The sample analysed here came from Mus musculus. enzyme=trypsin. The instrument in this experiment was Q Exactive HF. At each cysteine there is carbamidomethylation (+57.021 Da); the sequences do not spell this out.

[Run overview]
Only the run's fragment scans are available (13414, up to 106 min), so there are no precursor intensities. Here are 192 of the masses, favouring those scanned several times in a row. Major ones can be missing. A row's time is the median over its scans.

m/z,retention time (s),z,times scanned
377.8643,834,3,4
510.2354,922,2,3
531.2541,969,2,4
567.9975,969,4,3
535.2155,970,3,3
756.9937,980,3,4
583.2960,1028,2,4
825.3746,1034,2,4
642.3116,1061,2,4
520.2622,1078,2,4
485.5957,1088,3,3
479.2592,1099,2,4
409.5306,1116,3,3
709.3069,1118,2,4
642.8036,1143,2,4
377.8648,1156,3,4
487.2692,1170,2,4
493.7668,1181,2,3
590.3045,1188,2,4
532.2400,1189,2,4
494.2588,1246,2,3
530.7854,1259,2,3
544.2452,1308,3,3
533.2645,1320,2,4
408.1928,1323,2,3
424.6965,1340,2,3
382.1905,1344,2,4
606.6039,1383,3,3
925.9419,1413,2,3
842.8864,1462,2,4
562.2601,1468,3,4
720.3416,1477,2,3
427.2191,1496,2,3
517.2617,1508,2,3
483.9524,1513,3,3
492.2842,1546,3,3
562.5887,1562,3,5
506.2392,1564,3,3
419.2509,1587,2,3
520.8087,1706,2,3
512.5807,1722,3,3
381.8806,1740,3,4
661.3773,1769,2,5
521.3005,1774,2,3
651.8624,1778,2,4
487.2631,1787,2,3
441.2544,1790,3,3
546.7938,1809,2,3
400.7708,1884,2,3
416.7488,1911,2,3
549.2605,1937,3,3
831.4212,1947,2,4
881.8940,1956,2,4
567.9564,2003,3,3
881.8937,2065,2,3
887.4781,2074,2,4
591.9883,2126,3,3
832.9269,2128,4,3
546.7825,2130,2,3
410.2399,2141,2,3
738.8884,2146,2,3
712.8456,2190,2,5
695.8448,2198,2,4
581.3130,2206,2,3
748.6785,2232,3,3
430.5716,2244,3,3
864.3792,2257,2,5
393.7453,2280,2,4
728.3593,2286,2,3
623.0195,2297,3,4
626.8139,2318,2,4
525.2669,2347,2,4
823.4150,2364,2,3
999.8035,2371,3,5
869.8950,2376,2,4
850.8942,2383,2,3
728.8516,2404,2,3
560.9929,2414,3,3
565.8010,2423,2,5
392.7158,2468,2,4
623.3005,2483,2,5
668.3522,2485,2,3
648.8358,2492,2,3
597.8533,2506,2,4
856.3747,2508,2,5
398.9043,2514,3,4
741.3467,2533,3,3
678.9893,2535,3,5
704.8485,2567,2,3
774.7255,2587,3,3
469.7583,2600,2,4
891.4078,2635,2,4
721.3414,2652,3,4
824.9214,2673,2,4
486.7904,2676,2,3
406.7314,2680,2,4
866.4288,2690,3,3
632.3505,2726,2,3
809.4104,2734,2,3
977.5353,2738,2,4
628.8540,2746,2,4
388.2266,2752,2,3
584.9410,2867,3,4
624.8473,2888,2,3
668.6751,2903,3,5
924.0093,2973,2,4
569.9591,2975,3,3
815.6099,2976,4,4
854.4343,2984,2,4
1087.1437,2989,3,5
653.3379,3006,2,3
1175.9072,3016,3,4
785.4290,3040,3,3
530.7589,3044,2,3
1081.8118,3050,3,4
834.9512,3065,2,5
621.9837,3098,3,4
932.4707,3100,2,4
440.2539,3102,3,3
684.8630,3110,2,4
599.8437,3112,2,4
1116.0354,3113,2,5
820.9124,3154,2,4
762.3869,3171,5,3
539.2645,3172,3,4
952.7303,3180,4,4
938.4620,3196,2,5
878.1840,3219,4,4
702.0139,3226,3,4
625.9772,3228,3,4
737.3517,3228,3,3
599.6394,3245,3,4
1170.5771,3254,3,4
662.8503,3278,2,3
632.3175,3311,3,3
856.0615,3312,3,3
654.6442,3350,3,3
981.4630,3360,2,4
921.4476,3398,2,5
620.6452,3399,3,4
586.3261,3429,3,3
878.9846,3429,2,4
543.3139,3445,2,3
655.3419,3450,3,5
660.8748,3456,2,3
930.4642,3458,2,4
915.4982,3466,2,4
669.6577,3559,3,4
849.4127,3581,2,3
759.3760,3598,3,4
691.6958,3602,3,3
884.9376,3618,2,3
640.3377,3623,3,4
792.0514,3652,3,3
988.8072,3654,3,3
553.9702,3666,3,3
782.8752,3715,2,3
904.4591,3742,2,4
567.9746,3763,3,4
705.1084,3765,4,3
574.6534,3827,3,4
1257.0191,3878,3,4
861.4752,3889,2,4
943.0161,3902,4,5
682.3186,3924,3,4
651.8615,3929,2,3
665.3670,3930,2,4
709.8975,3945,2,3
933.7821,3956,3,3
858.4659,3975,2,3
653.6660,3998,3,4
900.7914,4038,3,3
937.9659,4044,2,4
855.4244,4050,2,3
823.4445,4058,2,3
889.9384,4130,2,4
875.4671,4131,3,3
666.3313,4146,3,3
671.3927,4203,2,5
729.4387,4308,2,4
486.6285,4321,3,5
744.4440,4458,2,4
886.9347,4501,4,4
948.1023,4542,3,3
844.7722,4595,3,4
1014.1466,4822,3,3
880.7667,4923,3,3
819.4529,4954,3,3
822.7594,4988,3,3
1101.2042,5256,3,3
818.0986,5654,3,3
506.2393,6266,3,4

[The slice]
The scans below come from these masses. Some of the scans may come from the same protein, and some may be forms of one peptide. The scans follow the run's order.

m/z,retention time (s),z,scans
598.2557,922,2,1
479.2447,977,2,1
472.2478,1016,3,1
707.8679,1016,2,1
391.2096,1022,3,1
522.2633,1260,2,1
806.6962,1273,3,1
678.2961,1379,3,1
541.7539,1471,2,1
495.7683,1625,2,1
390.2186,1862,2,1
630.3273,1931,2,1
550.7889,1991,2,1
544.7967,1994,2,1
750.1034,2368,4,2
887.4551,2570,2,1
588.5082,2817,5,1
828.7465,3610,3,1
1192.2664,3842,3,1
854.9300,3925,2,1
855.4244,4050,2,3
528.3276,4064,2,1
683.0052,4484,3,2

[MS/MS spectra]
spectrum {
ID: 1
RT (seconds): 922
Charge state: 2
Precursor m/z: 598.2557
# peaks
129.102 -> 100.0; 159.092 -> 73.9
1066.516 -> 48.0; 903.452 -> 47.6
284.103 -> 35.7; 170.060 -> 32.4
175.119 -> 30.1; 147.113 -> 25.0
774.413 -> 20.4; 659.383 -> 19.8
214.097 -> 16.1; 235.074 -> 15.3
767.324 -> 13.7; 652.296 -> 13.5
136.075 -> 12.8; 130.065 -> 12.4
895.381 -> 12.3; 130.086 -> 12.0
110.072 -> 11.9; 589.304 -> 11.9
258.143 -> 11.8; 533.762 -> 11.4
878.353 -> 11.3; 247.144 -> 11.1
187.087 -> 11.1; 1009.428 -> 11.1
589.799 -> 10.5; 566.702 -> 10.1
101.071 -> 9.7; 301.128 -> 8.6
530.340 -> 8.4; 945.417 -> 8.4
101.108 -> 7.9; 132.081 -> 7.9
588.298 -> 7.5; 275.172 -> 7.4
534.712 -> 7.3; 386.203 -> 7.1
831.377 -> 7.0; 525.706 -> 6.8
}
First choice: WNQDTM(ox)EQK [99%]
Source protein: Splicing factor 1 (Sf1, Q64213)
Peak annotations:
- 101.071: Q immonium
- 101.108: K immonium
- 129.102: y1-H2O
- 130.086: y1-NH3
- 147.113: y1
- 159.092: W immonium
- 258.143: y2-NH3
- 275.172: y2
- 284.103: b2-NH3
- 301.128: b2
- 386.203: y3-H2O
- 588.298: y5-CH4SO
- 652.296: y5
- 767.324: y6
- 878.353: y7-NH3
- 895.381: y7
- 1009.428: y8
Likely co-fragmented peptide: KYEDEINKR [z=2] - y1 175.119, y4 530.340, y5 659.383, y6 774.413, y7 903.452, y8 1066.516

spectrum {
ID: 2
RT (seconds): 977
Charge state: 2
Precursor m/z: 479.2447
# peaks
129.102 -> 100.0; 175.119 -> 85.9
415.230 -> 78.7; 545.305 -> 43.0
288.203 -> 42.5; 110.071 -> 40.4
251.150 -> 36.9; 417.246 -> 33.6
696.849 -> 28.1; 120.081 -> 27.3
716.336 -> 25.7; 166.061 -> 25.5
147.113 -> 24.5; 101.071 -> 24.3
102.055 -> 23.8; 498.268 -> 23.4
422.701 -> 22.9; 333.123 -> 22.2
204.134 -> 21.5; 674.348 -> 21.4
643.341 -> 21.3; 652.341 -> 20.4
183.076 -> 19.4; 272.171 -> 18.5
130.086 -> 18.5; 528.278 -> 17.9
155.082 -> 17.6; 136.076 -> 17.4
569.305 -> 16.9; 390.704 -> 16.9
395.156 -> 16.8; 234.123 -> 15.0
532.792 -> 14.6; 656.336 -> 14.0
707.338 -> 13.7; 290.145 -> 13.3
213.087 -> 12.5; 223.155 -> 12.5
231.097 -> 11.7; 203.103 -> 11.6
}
First choice: LHIGM(ox)ENK [65%]
Source protein: Unconventional myosin-Va (Myo5a, Q99104), if the peptide is right
Peak annotations:
- 102.055: E immonium
- 110.071: H immonium
- 129.102: y1-H2O
- 130.086: y1-NH3
- 147.113: y1
- 223.155: a2
- 251.150: b2
- 390.704: y7-CH4SO 2+
- 422.701: y7 2+
- 643.341: y6-CH4SO
- 707.338: y6

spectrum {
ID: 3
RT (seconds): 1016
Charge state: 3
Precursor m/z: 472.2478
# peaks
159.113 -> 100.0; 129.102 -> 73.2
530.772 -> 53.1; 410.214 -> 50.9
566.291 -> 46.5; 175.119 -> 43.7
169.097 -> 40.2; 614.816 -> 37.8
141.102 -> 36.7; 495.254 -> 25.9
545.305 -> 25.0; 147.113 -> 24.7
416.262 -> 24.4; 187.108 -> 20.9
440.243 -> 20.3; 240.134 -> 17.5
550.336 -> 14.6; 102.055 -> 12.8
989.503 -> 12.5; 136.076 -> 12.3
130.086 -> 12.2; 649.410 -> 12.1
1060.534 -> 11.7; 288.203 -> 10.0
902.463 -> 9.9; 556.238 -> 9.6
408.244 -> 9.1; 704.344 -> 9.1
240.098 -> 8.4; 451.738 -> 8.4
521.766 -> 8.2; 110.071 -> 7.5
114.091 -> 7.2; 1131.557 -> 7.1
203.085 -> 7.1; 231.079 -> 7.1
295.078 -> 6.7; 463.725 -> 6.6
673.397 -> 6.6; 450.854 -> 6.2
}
First choice: SVPAASGGDKEAVAR [99%]
Source protein: Neurabin-2 (Ppp1r9b, Q6R891)
Peak annotations:
- 102.055: E immonium
- 159.113: a2
- 169.097: b2-H2O
- 175.119: y1
- 187.108: b2
- 240.134: internal PAA
- 410.214: y13 3+
- 416.262: y4
- 451.738: y9 2+
- 495.254: y10 2+
- 521.766: y11-H2O 2+
- 530.772: y11 2+
- 545.305: y5
- 566.291: y12 2+
- 614.816: y13 2+
- 673.397: y6
- 902.463: y9
- 989.503: y10
- 1060.534: y11

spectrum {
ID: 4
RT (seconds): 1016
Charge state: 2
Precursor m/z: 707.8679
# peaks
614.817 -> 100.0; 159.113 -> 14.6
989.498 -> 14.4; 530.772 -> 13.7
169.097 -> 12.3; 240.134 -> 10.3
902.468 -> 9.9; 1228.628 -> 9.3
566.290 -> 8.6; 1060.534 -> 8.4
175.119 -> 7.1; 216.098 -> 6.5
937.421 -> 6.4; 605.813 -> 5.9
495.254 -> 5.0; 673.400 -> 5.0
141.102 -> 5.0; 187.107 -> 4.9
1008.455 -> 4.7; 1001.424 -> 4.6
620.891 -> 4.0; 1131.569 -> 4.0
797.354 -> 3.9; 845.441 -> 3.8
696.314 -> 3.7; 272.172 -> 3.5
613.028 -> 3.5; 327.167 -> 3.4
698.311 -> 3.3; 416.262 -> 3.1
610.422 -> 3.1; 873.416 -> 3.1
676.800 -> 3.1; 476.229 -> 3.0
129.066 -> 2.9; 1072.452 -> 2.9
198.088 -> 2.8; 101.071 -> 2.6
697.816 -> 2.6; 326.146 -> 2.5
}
The same neutral mass as scan 3, in a different charge state and at about the same time. The peaks in common include that scan's y6, y9, y10, y10 2+, y11, y11 2+, y12 2+ and y13 2+.
First choice: SVPAASGGDKEAVAR [99%]
Source protein: Neurabin-2 (Ppp1r9b, Q6R891)
Peak annotations:
- 159.113: a2
- 169.097: b2-H2O
- 175.119: y1
- 187.107: b2
- 198.088: internal ASG-H2O
- 216.098: internal ASG
- 240.134: internal PAA
- 327.167: internal PAAS
- 416.262: y4
- 495.254: y10 2+
- 530.772: y11 2+
- 566.290: y12 2+
- 605.813: y13-H2O 2+
- 614.817: y13 2+
- 673.400: y6
- 845.441: y8
- 902.468: y9
- 989.498: y10
- 1060.534: y11
- 1131.569: y12
- 1228.628: y13

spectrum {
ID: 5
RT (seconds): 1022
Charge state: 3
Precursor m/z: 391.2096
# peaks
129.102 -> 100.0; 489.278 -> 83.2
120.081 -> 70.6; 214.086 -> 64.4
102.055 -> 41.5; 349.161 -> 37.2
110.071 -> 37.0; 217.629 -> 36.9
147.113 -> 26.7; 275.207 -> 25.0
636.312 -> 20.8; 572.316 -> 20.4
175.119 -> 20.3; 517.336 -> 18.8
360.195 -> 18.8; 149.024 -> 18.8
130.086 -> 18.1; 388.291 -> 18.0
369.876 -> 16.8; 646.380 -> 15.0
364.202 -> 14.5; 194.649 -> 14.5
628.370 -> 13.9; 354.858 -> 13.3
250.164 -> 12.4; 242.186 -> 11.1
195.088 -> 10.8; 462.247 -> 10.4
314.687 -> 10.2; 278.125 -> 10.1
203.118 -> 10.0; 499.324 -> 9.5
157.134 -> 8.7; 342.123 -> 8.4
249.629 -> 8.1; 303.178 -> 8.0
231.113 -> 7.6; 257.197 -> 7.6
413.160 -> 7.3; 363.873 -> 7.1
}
First choice: M(ox)GHALEEIKK [99%]
Source protein: KH domain-containing, RNA-binding, signal transduction-associated protein 3 (Khdrbs3, Q9R226)
Peak annotations:
- 102.055: E immonium
- 110.071: H immonium
- 129.102: y1-H2O
- 130.086: y1-NH3
- 147.113: y1
- 194.649: y3 2+
- 250.164: y4-H2O 2+
- 257.197: y2-H2O
- 275.207: y2
- 278.125: b3-CH4SO
- 314.687: y5-H2O 2+
- 342.123: b3
- 349.161: b4-CH4SO
- 369.876: prec-CH4SO 3+
- 388.291: y3
- 413.160: b4
- 462.247: b5-CH4SO
- 499.324: y4-H2O
- 517.336: y4
- 628.370: y5-H2O
- 646.380: y5

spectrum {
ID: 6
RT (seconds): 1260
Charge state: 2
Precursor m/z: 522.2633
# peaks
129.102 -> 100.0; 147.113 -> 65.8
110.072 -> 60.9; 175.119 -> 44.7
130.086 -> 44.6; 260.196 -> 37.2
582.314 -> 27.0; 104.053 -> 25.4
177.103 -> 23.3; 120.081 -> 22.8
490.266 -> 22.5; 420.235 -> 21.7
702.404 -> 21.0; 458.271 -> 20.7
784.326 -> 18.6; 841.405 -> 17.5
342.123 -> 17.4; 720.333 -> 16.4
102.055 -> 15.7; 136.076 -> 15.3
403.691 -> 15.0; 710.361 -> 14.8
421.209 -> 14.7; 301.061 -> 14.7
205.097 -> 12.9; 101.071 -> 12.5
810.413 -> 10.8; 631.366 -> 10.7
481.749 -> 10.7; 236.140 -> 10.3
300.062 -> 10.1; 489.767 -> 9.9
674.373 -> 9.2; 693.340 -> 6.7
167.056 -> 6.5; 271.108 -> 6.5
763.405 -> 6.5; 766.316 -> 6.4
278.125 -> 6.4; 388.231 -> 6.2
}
Relative to scan 5, the neutral mass is about 128.09 Da lighter. Recurring here: scan 5's b3 and y1. Moved by the same mass: scan 5's y3 to 260.196 (y2 here).
First choice: M(ox)GHALEEIK [99%]
Source protein: KH domain-containing, RNA-binding, signal transduction-associated protein 3 (Khdrbs3, Q9R226)
Peak annotations:
- 102.055: E immonium
- 104.053: M immonium
- 110.072: H immonium
- 129.102: y1-H2O
- 130.086: y1-NH3
- 147.113: y1
- 260.196: y2
- 278.125: b3-CH4SO
- 342.123: b3
- 420.235: y7 2+
- 490.266: prec-CH4SO 2+
- 631.366: y5
- 702.404: y6
- 720.333: b7-CH4SO
- 766.316: b7-H2O
- 784.326: b7

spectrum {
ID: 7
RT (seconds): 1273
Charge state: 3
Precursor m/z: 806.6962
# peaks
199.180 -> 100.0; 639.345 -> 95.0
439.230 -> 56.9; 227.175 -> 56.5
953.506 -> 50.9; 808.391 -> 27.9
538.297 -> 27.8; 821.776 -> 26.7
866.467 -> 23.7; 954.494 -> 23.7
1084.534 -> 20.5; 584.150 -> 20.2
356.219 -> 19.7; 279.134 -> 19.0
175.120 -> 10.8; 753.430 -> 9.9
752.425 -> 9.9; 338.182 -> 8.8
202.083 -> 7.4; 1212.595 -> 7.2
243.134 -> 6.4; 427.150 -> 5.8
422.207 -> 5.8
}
First choice: LIEAEDNM(ox)NCQMSNITVTYR [95%]
Source protein: Small nuclear ribonucleoprotein Sm D3 (Snrpd3, P62320)
Peak annotations:
- 175.120: y1
- 199.180: a2
- 202.083: internal SN
- 227.175: b2
- 243.134: internal IE
- 338.182: y2
- 356.219: b3
- 422.207: y3-NH3
- 439.230: y3
- 538.297: y4
- 639.345: y5
- 752.425: y6
- 866.467: y7
- 953.506: y8
- 1084.534: y9
- 1212.595: y10

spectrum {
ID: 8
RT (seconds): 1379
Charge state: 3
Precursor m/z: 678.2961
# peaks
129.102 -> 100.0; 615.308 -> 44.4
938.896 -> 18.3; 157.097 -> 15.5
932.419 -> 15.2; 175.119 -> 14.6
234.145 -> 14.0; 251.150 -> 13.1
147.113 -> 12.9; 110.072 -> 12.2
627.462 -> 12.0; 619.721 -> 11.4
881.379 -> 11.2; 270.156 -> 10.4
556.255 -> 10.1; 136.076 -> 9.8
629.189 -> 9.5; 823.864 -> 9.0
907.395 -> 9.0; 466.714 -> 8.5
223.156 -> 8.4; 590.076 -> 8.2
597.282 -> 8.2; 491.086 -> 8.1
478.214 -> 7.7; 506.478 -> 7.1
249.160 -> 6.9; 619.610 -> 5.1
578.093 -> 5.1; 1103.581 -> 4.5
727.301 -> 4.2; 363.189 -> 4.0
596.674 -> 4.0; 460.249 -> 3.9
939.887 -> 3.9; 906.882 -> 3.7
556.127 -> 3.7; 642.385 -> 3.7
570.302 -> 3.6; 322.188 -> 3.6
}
First choice: GVDN(deam)GRAPDM(ox)APEEVDESK [85%]
Source protein: Neurabin-2 (Ppp1r9b, Q6R891)
Peak annotations:
- 129.102: a2
- 147.113: y1
- 157.097: b2
- 234.145: y2
- 363.189: y3
- 466.714: y8 2+
- 478.214: y4
- 823.864: y15 2+
- 881.379: y16 2+
- 932.419: y8
- 938.896: y17 2+

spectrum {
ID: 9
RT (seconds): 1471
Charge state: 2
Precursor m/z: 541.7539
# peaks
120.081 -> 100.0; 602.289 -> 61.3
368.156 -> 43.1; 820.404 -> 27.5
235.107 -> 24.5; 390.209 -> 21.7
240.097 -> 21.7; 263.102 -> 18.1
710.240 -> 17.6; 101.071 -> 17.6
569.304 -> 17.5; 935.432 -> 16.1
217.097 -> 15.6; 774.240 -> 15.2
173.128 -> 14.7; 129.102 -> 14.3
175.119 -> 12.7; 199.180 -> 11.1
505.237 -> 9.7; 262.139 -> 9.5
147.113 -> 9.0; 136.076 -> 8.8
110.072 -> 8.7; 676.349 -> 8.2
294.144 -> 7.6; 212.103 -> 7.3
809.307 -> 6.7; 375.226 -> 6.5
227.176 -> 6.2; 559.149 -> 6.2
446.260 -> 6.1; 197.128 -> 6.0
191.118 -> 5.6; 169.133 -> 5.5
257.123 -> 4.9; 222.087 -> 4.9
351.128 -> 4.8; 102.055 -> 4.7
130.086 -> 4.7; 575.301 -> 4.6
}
First choice: FN(deam)GSTEALDK [99%]
Source protein: Neurabin-2 (Ppp1r9b, Q6R891)
Peak annotations:
- 102.055: E immonium
- 120.081: F immonium
- 129.102: y1-H2O
- 130.086: y1-NH3
- 147.113: y1
- 235.107: a2
- 262.139: y2
- 263.102: b2
- 375.226: y3
- 446.260: y4
- 575.301: y5
- 676.349: y6
- 820.404: y8
- 935.432: y9

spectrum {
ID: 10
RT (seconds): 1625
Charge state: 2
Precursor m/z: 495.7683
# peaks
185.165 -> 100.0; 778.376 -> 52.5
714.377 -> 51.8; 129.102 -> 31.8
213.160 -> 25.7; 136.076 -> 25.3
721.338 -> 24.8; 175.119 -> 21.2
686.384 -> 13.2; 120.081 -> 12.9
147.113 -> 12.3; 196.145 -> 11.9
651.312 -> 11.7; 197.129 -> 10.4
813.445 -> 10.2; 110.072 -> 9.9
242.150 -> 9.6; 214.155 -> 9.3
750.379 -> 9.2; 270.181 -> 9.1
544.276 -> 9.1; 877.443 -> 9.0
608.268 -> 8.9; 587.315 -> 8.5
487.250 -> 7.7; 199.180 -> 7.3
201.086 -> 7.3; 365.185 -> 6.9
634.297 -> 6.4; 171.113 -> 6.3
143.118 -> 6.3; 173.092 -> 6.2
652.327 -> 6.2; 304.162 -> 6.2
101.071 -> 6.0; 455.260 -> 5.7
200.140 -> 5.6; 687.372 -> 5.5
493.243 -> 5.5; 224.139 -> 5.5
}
First choice: IVGLDQM(ox)AK [99%]
Source protein: Myosin-11 (Myh11, O08638)
Peak annotations:
- 101.071: Q immonium
- 129.102: y1-H2O
- 147.113: y1
- 185.165: a2
- 200.140: y2-H2O
- 213.160: b2
- 270.181: b3
- 365.185: y3
- 487.250: prec-NH3 2+
- 493.243: y4
- 544.276: y5-CH4SO
- 608.268: y5
- 714.377: y7-CH4SO
- 778.376: y7
- 813.445: y8-CH4SO
- 877.443: y8

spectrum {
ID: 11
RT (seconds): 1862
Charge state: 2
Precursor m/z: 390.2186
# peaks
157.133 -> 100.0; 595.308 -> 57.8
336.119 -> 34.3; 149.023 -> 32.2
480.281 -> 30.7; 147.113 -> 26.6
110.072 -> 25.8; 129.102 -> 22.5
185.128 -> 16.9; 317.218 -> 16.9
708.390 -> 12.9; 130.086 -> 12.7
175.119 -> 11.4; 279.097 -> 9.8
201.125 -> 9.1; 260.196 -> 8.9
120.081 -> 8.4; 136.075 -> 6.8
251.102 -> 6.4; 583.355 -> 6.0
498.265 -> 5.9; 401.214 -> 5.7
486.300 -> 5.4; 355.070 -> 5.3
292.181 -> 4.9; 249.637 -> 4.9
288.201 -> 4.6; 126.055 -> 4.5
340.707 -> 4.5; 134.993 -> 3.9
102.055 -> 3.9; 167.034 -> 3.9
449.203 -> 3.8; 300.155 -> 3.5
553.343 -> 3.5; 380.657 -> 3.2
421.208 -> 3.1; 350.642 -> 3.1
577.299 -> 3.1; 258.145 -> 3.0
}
First choice: ALDYGLK [90%]
Source protein: Spire type actin nucleation factor 1 (Spire1, A0A5H1ZRL1) (or a close relative)
Peak annotations:
- 129.102: y1-H2O
- 130.086: y1-NH3
- 136.075: Y immonium
- 147.113: y1
- 157.133: a2
- 185.128: b2
- 251.102: internal DY-CO
- 260.196: y2
- 279.097: internal DY
- 300.155: b3
- 317.218: y3
- 336.119: internal DYG
- 449.203: internal LDYG
- 480.281: y4
- 577.299: y5-H2O
- 595.308: y5
- 708.390: y6

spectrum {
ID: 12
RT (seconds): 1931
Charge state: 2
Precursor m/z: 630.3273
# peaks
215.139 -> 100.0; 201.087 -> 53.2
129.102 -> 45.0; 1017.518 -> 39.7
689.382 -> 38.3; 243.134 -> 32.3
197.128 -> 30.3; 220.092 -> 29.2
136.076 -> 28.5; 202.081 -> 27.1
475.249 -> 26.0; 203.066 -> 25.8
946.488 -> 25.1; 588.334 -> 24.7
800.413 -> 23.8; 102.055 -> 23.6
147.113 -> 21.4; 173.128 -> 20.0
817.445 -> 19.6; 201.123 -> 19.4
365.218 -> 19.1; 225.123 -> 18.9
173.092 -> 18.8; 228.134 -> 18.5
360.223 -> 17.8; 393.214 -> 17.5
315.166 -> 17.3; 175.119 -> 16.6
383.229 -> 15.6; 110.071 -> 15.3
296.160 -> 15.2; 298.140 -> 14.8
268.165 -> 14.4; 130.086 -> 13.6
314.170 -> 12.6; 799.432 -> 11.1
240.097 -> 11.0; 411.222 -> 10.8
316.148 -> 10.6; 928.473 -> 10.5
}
First choice: no peptide assigned

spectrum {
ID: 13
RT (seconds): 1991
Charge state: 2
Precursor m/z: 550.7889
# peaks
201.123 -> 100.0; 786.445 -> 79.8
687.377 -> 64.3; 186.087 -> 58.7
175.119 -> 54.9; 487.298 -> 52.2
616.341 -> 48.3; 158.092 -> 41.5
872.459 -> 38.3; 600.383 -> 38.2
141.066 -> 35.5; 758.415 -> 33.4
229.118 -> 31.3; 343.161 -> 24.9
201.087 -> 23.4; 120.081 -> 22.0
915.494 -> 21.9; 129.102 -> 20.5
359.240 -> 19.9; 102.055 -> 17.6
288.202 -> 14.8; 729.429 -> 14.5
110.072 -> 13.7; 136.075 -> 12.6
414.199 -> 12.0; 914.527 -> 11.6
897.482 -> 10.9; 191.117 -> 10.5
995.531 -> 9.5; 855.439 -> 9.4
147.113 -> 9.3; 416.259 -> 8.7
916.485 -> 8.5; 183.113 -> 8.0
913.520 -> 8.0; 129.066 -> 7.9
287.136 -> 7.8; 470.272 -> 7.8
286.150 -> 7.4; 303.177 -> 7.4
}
First choice: DLNAAEALQR [90%]
Source protein: Spectrin beta chain (Sptbn2, Q68FG2)
Peak annotations:
- 102.055: E immonium
- 158.092: y1-NH3
- 175.119: y1
- 186.087: internal NA
- 201.087: internal AE
- 201.123: a2
- 229.118: b2
- 286.150: y2-NH3
- 303.177: y2
- 343.161: b3
- 414.199: b4
- 416.259: y3
- 470.272: y4-NH3
- 487.298: y4
- 616.341: y5
- 687.377: y6
- 758.415: y7
- 855.439: y8-NH3
- 872.459: y8

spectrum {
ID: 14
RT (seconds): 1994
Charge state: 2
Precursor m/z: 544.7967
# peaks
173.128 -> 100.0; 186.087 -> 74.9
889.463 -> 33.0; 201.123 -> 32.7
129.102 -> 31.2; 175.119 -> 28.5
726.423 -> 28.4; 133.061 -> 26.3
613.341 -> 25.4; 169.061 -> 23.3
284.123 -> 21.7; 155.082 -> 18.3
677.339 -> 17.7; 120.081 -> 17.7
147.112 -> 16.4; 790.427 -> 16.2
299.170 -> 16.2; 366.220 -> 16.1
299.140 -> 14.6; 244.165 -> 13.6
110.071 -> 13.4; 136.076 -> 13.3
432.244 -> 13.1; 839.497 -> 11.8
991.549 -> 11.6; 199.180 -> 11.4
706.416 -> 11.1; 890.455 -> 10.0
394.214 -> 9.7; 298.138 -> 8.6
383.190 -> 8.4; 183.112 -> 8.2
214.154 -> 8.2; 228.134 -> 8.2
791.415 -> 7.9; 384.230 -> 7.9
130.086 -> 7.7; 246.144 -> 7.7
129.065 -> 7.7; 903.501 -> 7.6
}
First choice: GQILNIQM(ox)R [99%]
Source protein: Lupus La protein homolog (Ssb, P32067)
Peak annotations:
- 169.061: b2-NH3
- 175.119: y1
- 186.087: b2
- 299.170: b3
- 613.341: y5-CH4SO
- 677.339: y5
- 726.423: y6-CH4SO
- 790.427: y6
- 903.501: y7

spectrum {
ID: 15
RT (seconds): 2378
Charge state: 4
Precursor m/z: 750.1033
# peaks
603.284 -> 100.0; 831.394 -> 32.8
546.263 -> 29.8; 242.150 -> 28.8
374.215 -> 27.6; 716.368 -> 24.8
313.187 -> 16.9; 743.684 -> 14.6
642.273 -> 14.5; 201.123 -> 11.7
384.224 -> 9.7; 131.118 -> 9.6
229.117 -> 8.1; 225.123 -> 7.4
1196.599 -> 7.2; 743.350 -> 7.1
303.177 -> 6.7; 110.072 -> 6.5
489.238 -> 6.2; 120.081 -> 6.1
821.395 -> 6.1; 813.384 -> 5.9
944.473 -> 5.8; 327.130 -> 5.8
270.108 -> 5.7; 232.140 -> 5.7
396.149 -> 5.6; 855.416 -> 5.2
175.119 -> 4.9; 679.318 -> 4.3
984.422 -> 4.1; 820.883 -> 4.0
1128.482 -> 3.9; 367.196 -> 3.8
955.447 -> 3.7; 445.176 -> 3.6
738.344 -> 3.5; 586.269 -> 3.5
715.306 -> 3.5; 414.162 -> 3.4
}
First choice: LQAALDNEAGGRPAM(ox)EPGN(deam)GSLDLGGDAAGR [90%]
Source protein: Heterogeneous nuclear ribonucleoprotein U (Hnrnpu, Q8VEK3)
Peak annotations:
- 175.119: y1
- 201.123: internal SL
- 225.123: b2-NH3
- 229.117: internal LD
- 232.140: y2
- 242.150: b2
- 270.108: internal PGN(deam)
- 303.177: y3
- 313.187: b3
- 327.130: internal PGN(deam)G
- 367.196: b4-NH3
- 374.215: y4
- 384.224: b4
- 414.162: internal PGN(deam)GS
- 445.176: internal PAM(ox)E
- 489.238: y5
- 546.263: y6
- 603.284: y7
- 679.318: y15 2+
- 716.368: y8
- 813.384: y9-H2O
- 820.883: b16 2+
- 831.394: y9
- 855.416: b8
- 944.473: y10
- 955.447: b19 2+
- 1196.599: b12

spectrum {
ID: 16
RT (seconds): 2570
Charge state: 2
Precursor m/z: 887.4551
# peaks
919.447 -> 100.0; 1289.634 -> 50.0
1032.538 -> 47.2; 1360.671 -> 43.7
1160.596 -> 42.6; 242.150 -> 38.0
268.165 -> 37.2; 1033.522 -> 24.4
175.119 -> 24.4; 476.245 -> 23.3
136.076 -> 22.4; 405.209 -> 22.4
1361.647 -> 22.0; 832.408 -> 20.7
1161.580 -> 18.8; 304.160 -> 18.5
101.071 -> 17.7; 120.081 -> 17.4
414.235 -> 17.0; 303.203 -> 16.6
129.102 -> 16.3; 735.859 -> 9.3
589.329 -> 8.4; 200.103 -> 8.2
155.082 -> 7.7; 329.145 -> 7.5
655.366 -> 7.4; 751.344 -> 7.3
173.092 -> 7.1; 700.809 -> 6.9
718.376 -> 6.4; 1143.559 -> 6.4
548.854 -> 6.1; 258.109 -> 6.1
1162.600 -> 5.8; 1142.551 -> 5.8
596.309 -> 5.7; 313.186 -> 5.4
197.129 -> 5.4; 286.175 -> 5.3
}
First choice: ATLQAEQLSNELATER [99%]
Source protein: Myosin-11 (Myh11, O08638)
Peak annotations:
- 101.071: Q immonium
- 155.082: b2-H2O
- 173.092: b2
- 175.119: y1
- 200.103: internal QA
- 242.150: internal LQ
- 258.109: internal EQ
- 268.165: b3-H2O
- 286.175: b3
- 304.160: y2
- 313.186: internal LQA
- 329.145: internal QAE
- 405.209: y3
- 414.235: b4
- 476.245: y4
- 589.329: y5
- 596.309: b6-H2O
- 718.376: y6
- 735.859: y13-H2O 2+
- 832.408: y7
- 919.447: y8
- 1032.538: y9
- 1143.559: y10-NH3
- 1160.596: y10
- 1289.634: y11
- 1360.671: y12

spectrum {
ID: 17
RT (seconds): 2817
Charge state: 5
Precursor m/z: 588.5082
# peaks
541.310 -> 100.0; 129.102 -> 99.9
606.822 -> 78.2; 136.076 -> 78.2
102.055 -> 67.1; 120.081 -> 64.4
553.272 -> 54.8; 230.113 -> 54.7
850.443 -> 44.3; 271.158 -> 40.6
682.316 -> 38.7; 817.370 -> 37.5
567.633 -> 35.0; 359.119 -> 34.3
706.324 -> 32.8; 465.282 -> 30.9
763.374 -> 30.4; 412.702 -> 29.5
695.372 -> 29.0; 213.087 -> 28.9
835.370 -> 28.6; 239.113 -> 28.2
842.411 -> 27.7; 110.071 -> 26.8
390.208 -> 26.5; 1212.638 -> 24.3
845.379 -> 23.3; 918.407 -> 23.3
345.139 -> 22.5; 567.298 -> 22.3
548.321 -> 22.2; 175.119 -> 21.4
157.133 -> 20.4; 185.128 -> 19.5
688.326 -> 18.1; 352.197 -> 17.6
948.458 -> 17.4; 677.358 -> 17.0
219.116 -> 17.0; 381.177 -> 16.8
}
First choice: HTLITEM(ox)VALNPDFKPPADYKPPATR [90%]
Source protein: Splicing factor 1 (Sf1, Q64213)
Peak annotations:
- 102.055: E immonium
- 110.071: H immonium
- 120.081: F immonium
- 136.076: Y immonium
- 157.133: internal AL-CO
- 175.119: y1
- 185.128: internal AL
- 213.087: internal PD
- 239.113: b2
- 271.158: y5 2+
- 352.197: b3
- 381.177: internal PPAD
- 412.702: b7-H2O 2+
- 465.282: b4
- 541.310: y5
- 548.321: b5-H2O
- 567.298: y15 3+
- 567.633: y15 3+ isotope
- 606.822: y11 2+
- 677.358: b6-H2O
- 695.372: b6
- 842.411: b7
- 850.443: y15 2+
- 1212.638: y11
Likely co-fragmented peptide: FAQHGTFEYEYSQR [z=3] - y3 390.208, y4 553.272, y5 682.316, y6 845.379, b8 918.407

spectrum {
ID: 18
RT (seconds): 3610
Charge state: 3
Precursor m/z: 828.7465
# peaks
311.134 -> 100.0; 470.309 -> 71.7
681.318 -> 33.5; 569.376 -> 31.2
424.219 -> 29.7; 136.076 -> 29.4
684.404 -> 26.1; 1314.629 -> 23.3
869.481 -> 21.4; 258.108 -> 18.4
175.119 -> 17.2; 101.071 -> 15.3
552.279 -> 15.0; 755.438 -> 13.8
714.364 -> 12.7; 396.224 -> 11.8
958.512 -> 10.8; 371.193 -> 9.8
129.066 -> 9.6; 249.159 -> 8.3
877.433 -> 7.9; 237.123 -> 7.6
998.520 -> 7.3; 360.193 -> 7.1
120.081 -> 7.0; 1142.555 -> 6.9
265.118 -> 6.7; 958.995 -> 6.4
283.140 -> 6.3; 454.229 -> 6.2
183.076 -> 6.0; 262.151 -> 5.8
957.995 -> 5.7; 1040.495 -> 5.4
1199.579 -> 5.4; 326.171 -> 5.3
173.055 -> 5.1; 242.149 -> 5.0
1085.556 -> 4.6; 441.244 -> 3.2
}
First choice: (pyro)-QAQLQELTYLNGGSENADVPVVR [99%]
Source protein: KH domain-containing, RNA-binding, signal transduction-associated protein 3 (Khdrbs3, Q9R226)
Peak annotations:
- 101.071: Q immonium
- 136.076: Y immonium
- 175.119: y1
- 183.076: b2
- 237.123: internal TY-CO
- 242.149: internal QL
- 258.108: internal QE
- 265.118: internal TY
- 283.140: a3
- 311.134: b3
- 371.193: internal LQE
- 396.224: a4
- 424.219: b4
- 441.244: internal AQLQ
- 470.309: y4
- 552.279: b5
- 569.376: y5
- 681.318: b6
- 684.404: y6
- 755.438: y7
- 869.481: y8
- 877.433: b8-H2O
- 998.520: y9
- 1040.495: b9-H2O
- 1085.556: y10

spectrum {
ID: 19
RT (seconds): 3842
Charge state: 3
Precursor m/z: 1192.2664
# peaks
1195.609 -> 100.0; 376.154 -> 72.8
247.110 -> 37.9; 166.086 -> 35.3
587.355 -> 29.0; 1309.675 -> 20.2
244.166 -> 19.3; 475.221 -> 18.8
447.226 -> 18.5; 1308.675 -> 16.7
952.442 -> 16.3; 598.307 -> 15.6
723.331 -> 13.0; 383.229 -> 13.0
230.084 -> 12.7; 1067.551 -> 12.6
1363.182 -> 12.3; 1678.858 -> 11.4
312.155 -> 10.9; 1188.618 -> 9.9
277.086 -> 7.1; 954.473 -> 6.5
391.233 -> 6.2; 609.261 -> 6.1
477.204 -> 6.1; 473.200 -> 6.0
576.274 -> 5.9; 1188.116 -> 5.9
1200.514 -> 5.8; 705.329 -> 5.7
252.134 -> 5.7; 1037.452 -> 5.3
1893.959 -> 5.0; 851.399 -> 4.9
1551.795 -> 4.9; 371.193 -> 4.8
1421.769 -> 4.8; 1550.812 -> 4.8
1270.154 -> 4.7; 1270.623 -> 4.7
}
First choice: VM(ox)EVTFQGEYPATLVSQGAEIIPSGTEHPVFPK [99%]
Source protein: FMR1-interacting protein NUFIP2 (Nufip2, Q5F2E7)
Peak annotations:
- 244.166: y2
- 247.110: b2
- 277.086: internal M(ox)E
- 312.155: b3-CH4SO
- 371.193: internal GAEI
- 376.154: b3
- 383.229: internal PATL
- 391.233: y3
- 447.226: a4
- 475.221: b4
- 477.204: internal M(ox)EVT
- 576.274: b5
- 587.355: y5
- 598.307: y11 2+
- 609.261: internal PSGTEH
- 705.329: b6-H2O
- 723.331: b6
- 851.399: b7
- 1037.452: b9
- 1188.116: y23 2+
- 1188.618: y23 2+ isotope
- 1195.609: y11
- 1200.514: b10
- 1308.675: y12
- 1309.675: y12 isotope
- 1421.769: y13
- 1550.812: y14
- 1678.858: y16
- 1893.959: y18

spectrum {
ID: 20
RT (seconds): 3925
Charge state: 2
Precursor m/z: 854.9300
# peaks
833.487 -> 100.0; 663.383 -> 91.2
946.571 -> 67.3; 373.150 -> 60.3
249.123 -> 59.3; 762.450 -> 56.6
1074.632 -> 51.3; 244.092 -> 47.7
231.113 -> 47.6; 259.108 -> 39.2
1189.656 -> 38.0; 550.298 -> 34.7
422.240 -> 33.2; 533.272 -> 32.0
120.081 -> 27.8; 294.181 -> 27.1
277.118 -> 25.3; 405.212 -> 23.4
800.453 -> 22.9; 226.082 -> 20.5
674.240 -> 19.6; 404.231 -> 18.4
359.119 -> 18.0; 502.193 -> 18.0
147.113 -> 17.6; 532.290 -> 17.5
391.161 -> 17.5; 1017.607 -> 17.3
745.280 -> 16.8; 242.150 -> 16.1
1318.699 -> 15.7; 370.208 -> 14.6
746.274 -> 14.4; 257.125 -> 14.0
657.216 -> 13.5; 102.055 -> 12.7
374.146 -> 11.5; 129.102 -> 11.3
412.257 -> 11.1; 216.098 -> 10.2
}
First choice: EFNEDGALAVLQQFK [99%]
Source protein: Heterogeneous nuclear ribonucleoprotein Q (Syncrip, Q7TMK9)
Peak annotations:
- 102.055: a1
- 120.081: F immonium
- 129.102: y1-H2O
- 147.113: y1
- 216.098: internal NE-CO
- 226.082: internal NE-H2O
- 242.150: internal LQ
- 244.092: internal NE
- 249.123: a2
- 257.125: internal QQ
- 259.108: b2-H2O
- 277.118: b2
- 294.181: y2
- 359.119: internal NED
- 370.208: internal LQQ
- 373.150: b3-H2O
- 391.161: b3
- 404.231: y3-H2O
- 405.212: y3-NH3
- 412.257: internal AVLQ
- 422.240: y3
- 502.193: b4-H2O
- 532.290: y4-H2O
- 533.272: y4-NH3
- 550.298: y4
- 663.383: y5
- 674.240: b6-H2O
- 745.280: b7-H2O
- 762.450: y6
- 833.487: y7
- 946.571: y8
- 1017.607: y9
- 1074.632: y10
- 1189.656: y11
- 1318.699: y12

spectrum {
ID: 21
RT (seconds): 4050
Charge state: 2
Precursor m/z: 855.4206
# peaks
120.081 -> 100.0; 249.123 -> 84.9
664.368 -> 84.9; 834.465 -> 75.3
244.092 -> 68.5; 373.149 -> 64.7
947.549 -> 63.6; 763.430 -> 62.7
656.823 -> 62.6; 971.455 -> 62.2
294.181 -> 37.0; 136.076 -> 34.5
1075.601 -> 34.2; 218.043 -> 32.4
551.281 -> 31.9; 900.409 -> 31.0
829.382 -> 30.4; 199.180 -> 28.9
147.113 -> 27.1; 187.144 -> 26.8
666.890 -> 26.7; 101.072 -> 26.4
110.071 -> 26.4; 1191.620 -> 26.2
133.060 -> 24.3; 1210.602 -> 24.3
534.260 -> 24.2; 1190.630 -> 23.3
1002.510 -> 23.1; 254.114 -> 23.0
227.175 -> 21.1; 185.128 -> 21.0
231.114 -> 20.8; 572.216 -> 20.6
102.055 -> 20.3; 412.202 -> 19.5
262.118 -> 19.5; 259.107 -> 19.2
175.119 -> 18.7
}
Relative to scan 20, the neutral mass is about 0.98 Da heavier. The peaks in common include scan 20's y1 and y2. Shifted by that mass: that scan's y4 to 551.281, y5 to 664.368, y6 to 763.430, y7 to 834.465, y8 to 947.549.
First choice: EFNEDGALAVLQQ(deam)FK [85%]; EFNEDGALAVLQ(deam)QFK [15%]
Source protein: Heterogeneous nuclear ribonucleoprotein Q (Syncrip, Q7TMK9)
Peak annotations (best match):
- 101.072: Q immonium
- 102.055: a1
- 120.081: F immonium
- 147.113: y1
- 185.128: internal AL
- 244.092: internal NE
- 249.123: a2
- 259.107: b2-H2O
- 262.118: internal FN
- 294.181: y2
- 373.149: b3-H2O
- 534.260: y4-NH3
- 551.281: y4
- 664.368: y5
- 763.430: y6
- 834.465: y7
- 947.549: y8
- 1075.601: y10
- 1190.630: y11

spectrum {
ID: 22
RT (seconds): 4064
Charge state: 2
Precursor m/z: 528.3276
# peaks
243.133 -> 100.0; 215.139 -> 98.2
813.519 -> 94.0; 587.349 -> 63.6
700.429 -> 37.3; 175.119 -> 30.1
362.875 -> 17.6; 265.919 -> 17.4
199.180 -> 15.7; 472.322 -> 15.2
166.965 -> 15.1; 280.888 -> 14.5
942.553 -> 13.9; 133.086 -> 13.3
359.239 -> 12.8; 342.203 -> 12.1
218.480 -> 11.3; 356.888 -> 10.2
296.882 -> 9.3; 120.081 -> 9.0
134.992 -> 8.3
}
First choice: LELIDLLAR [99%]
Source protein: Protein furry homolog (Fry, E9Q8I9)
Peak annotations:
- 175.119: y1
- 215.139: a2
- 243.133: b2
- 342.203: y6-NH3 2+
- 359.239: y3
- 472.322: y4
- 587.349: y5
- 700.429: y6
- 813.519: y7
- 942.553: y8

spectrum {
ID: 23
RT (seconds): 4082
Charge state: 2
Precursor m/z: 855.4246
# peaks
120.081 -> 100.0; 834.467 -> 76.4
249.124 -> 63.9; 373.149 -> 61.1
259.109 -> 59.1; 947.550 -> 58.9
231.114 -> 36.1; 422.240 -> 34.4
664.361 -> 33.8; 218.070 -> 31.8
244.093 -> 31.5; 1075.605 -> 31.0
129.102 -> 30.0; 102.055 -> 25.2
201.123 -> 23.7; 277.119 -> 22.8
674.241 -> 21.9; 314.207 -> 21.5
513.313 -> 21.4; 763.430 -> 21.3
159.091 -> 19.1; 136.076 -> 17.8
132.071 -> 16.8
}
Same precursor as scan 21. A modification may sit on another residue here, which would move the fragments between the two sites. Recurring here: scan 21's y5, y6, y7, y8 and y10.
First choice: EFNEDGALAVLQ(deam)QFK [90%]; EFNEDGALAVLQQ(deam)FK [10%]
Source protein: Heterogeneous nuclear ribonucleoprotein Q (Syncrip, Q7TMK9)
Peak annotations (best match):
- 102.055: a1
- 120.081: F immonium
- 129.102: y1-H2O
- 244.093: internal NE
- 249.124: a2
- 259.109: b2-H2O
- 277.119: b2
- 373.149: b3-H2O
- 422.240: y3
- 664.361: y5
- 674.241: b6-H2O
- 763.430: y6
- 834.467: y7
- 947.550: y8
- 1075.605: y10

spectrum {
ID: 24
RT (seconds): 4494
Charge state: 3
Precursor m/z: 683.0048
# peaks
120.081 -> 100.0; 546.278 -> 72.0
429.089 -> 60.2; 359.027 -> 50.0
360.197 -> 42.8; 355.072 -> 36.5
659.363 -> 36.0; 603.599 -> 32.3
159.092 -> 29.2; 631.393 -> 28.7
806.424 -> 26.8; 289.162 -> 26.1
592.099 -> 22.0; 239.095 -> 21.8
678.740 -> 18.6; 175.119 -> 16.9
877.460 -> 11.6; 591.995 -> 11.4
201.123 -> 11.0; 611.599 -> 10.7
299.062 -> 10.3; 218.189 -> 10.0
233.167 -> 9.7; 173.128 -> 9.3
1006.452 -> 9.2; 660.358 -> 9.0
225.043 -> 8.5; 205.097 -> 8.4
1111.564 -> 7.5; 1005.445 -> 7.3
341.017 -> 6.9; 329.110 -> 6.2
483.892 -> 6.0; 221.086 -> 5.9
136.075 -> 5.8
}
First choice: LSASSLTM(ox)ESFAFLWAGGR [99%]
Source protein: Heterogeneous nuclear ribonucleoprotein U (Hnrnpu, Q8VEK3)
Peak annotations:
- 120.081: F immonium
- 159.092: W immonium
- 173.128: a2
- 175.119: y1
- 201.123: b2
- 289.162: y3
- 360.197: y4
- 546.278: y5
- 659.363: y6
- 660.358: b7
- 806.424: y7
- 877.460: y8
- 1005.445: b10-H2O
- 1006.452: b10-H2O isotope
- 1111.564: y10

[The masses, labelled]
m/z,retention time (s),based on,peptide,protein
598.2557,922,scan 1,WNQDTM(ox)EQK,Sf1
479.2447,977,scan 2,LHIGM(ox)ENK (uncertain),"Myo5a, if the peptide is right"
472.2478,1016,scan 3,SVPAASGGDKEAVAR,Ppp1r9b
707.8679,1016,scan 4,SVPAASGGDKEAVAR,Ppp1r9b
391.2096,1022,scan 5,M(ox)GHALEEIKK,Khdrbs3
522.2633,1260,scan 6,M(ox)GHALEEIK,Khdrbs3
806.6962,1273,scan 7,LIEAEDNM(ox)NCQMSNITVTYR,Snrpd3
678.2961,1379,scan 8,GVDN(deam)GRAPDM(ox)APEEVDESK,Ppp1r9b
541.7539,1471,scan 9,FN(deam)GSTEALDK,Ppp1r9b
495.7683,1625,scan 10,IVGLDQM(ox)AK,Myh11
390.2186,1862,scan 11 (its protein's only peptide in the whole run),ALDYGLK,Spire1 (or a close relative) (rests on one peptide)
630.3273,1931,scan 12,unassigned,-
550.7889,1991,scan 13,DLNAAEALQR,Sptbn2
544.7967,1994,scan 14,GQILNIQM(ox)R,Ssb
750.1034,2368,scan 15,LQAALDNEAGGRPAM(ox)EPGN(deam)GSLDLGGDAAGR,Hnrnpu
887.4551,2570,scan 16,ATLQAEQLSNELATER,Myh11
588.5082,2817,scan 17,HTLITEM(ox)VALNPDFKPPADYKPPATR,Sf1
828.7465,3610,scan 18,(pyro)-QAQLQELTYLNGGSENADVPVVR,Khdrbs3
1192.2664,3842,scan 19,VM(ox)EVTFQGEYPATLVSQGAEIIPSGTEHPVFPK,Nufip2
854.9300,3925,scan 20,EFNEDGALAVLQQFK,Syncrip
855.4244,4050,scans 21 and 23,EFNEDGALAVLQ(deam)QFK (site uncertain),Syncrip
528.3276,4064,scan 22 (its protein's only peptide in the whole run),LELIDLLAR,Fry (rests on one peptide)
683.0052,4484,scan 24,LSASSLTM(ox)ESFAFLWAGGR,Hnrnpu

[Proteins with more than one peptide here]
- Scans 1 and 17: 2 peptides of Splicing factor 1 (Sf1, Q64213). These scans cover residues 22-30 and 110-135 of its 653 residues.
- Scans 3, 4, 8 and 9: 3 peptides of Neurabin-2 (Ppp1r9b, Q6R891). These scans cover residues 154-168, 189-198 and 365-383 of its 817 residues.
- Scans 5, 6 and 18: 3 peptides of KH domain-containing, RNA-binding, signal transduction-associated protein 3 (Khdrbs3, Q9R226). These scans cover residues 144-153 and 165-187 of its 346 residues.
- Scans 10 and 16: 2 peptides of Myosin-11 (Myh11, O08638). These scans cover residues 625-633 and 1762-1777 of its 1972 residues.
- Scans 15 and 24: 2 peptides of Heterogeneous nuclear ribonucleoprotein U (Hnrnpu, Q8VEK3). These scans cover residues 38-68 and 282-300 of its 800 residues.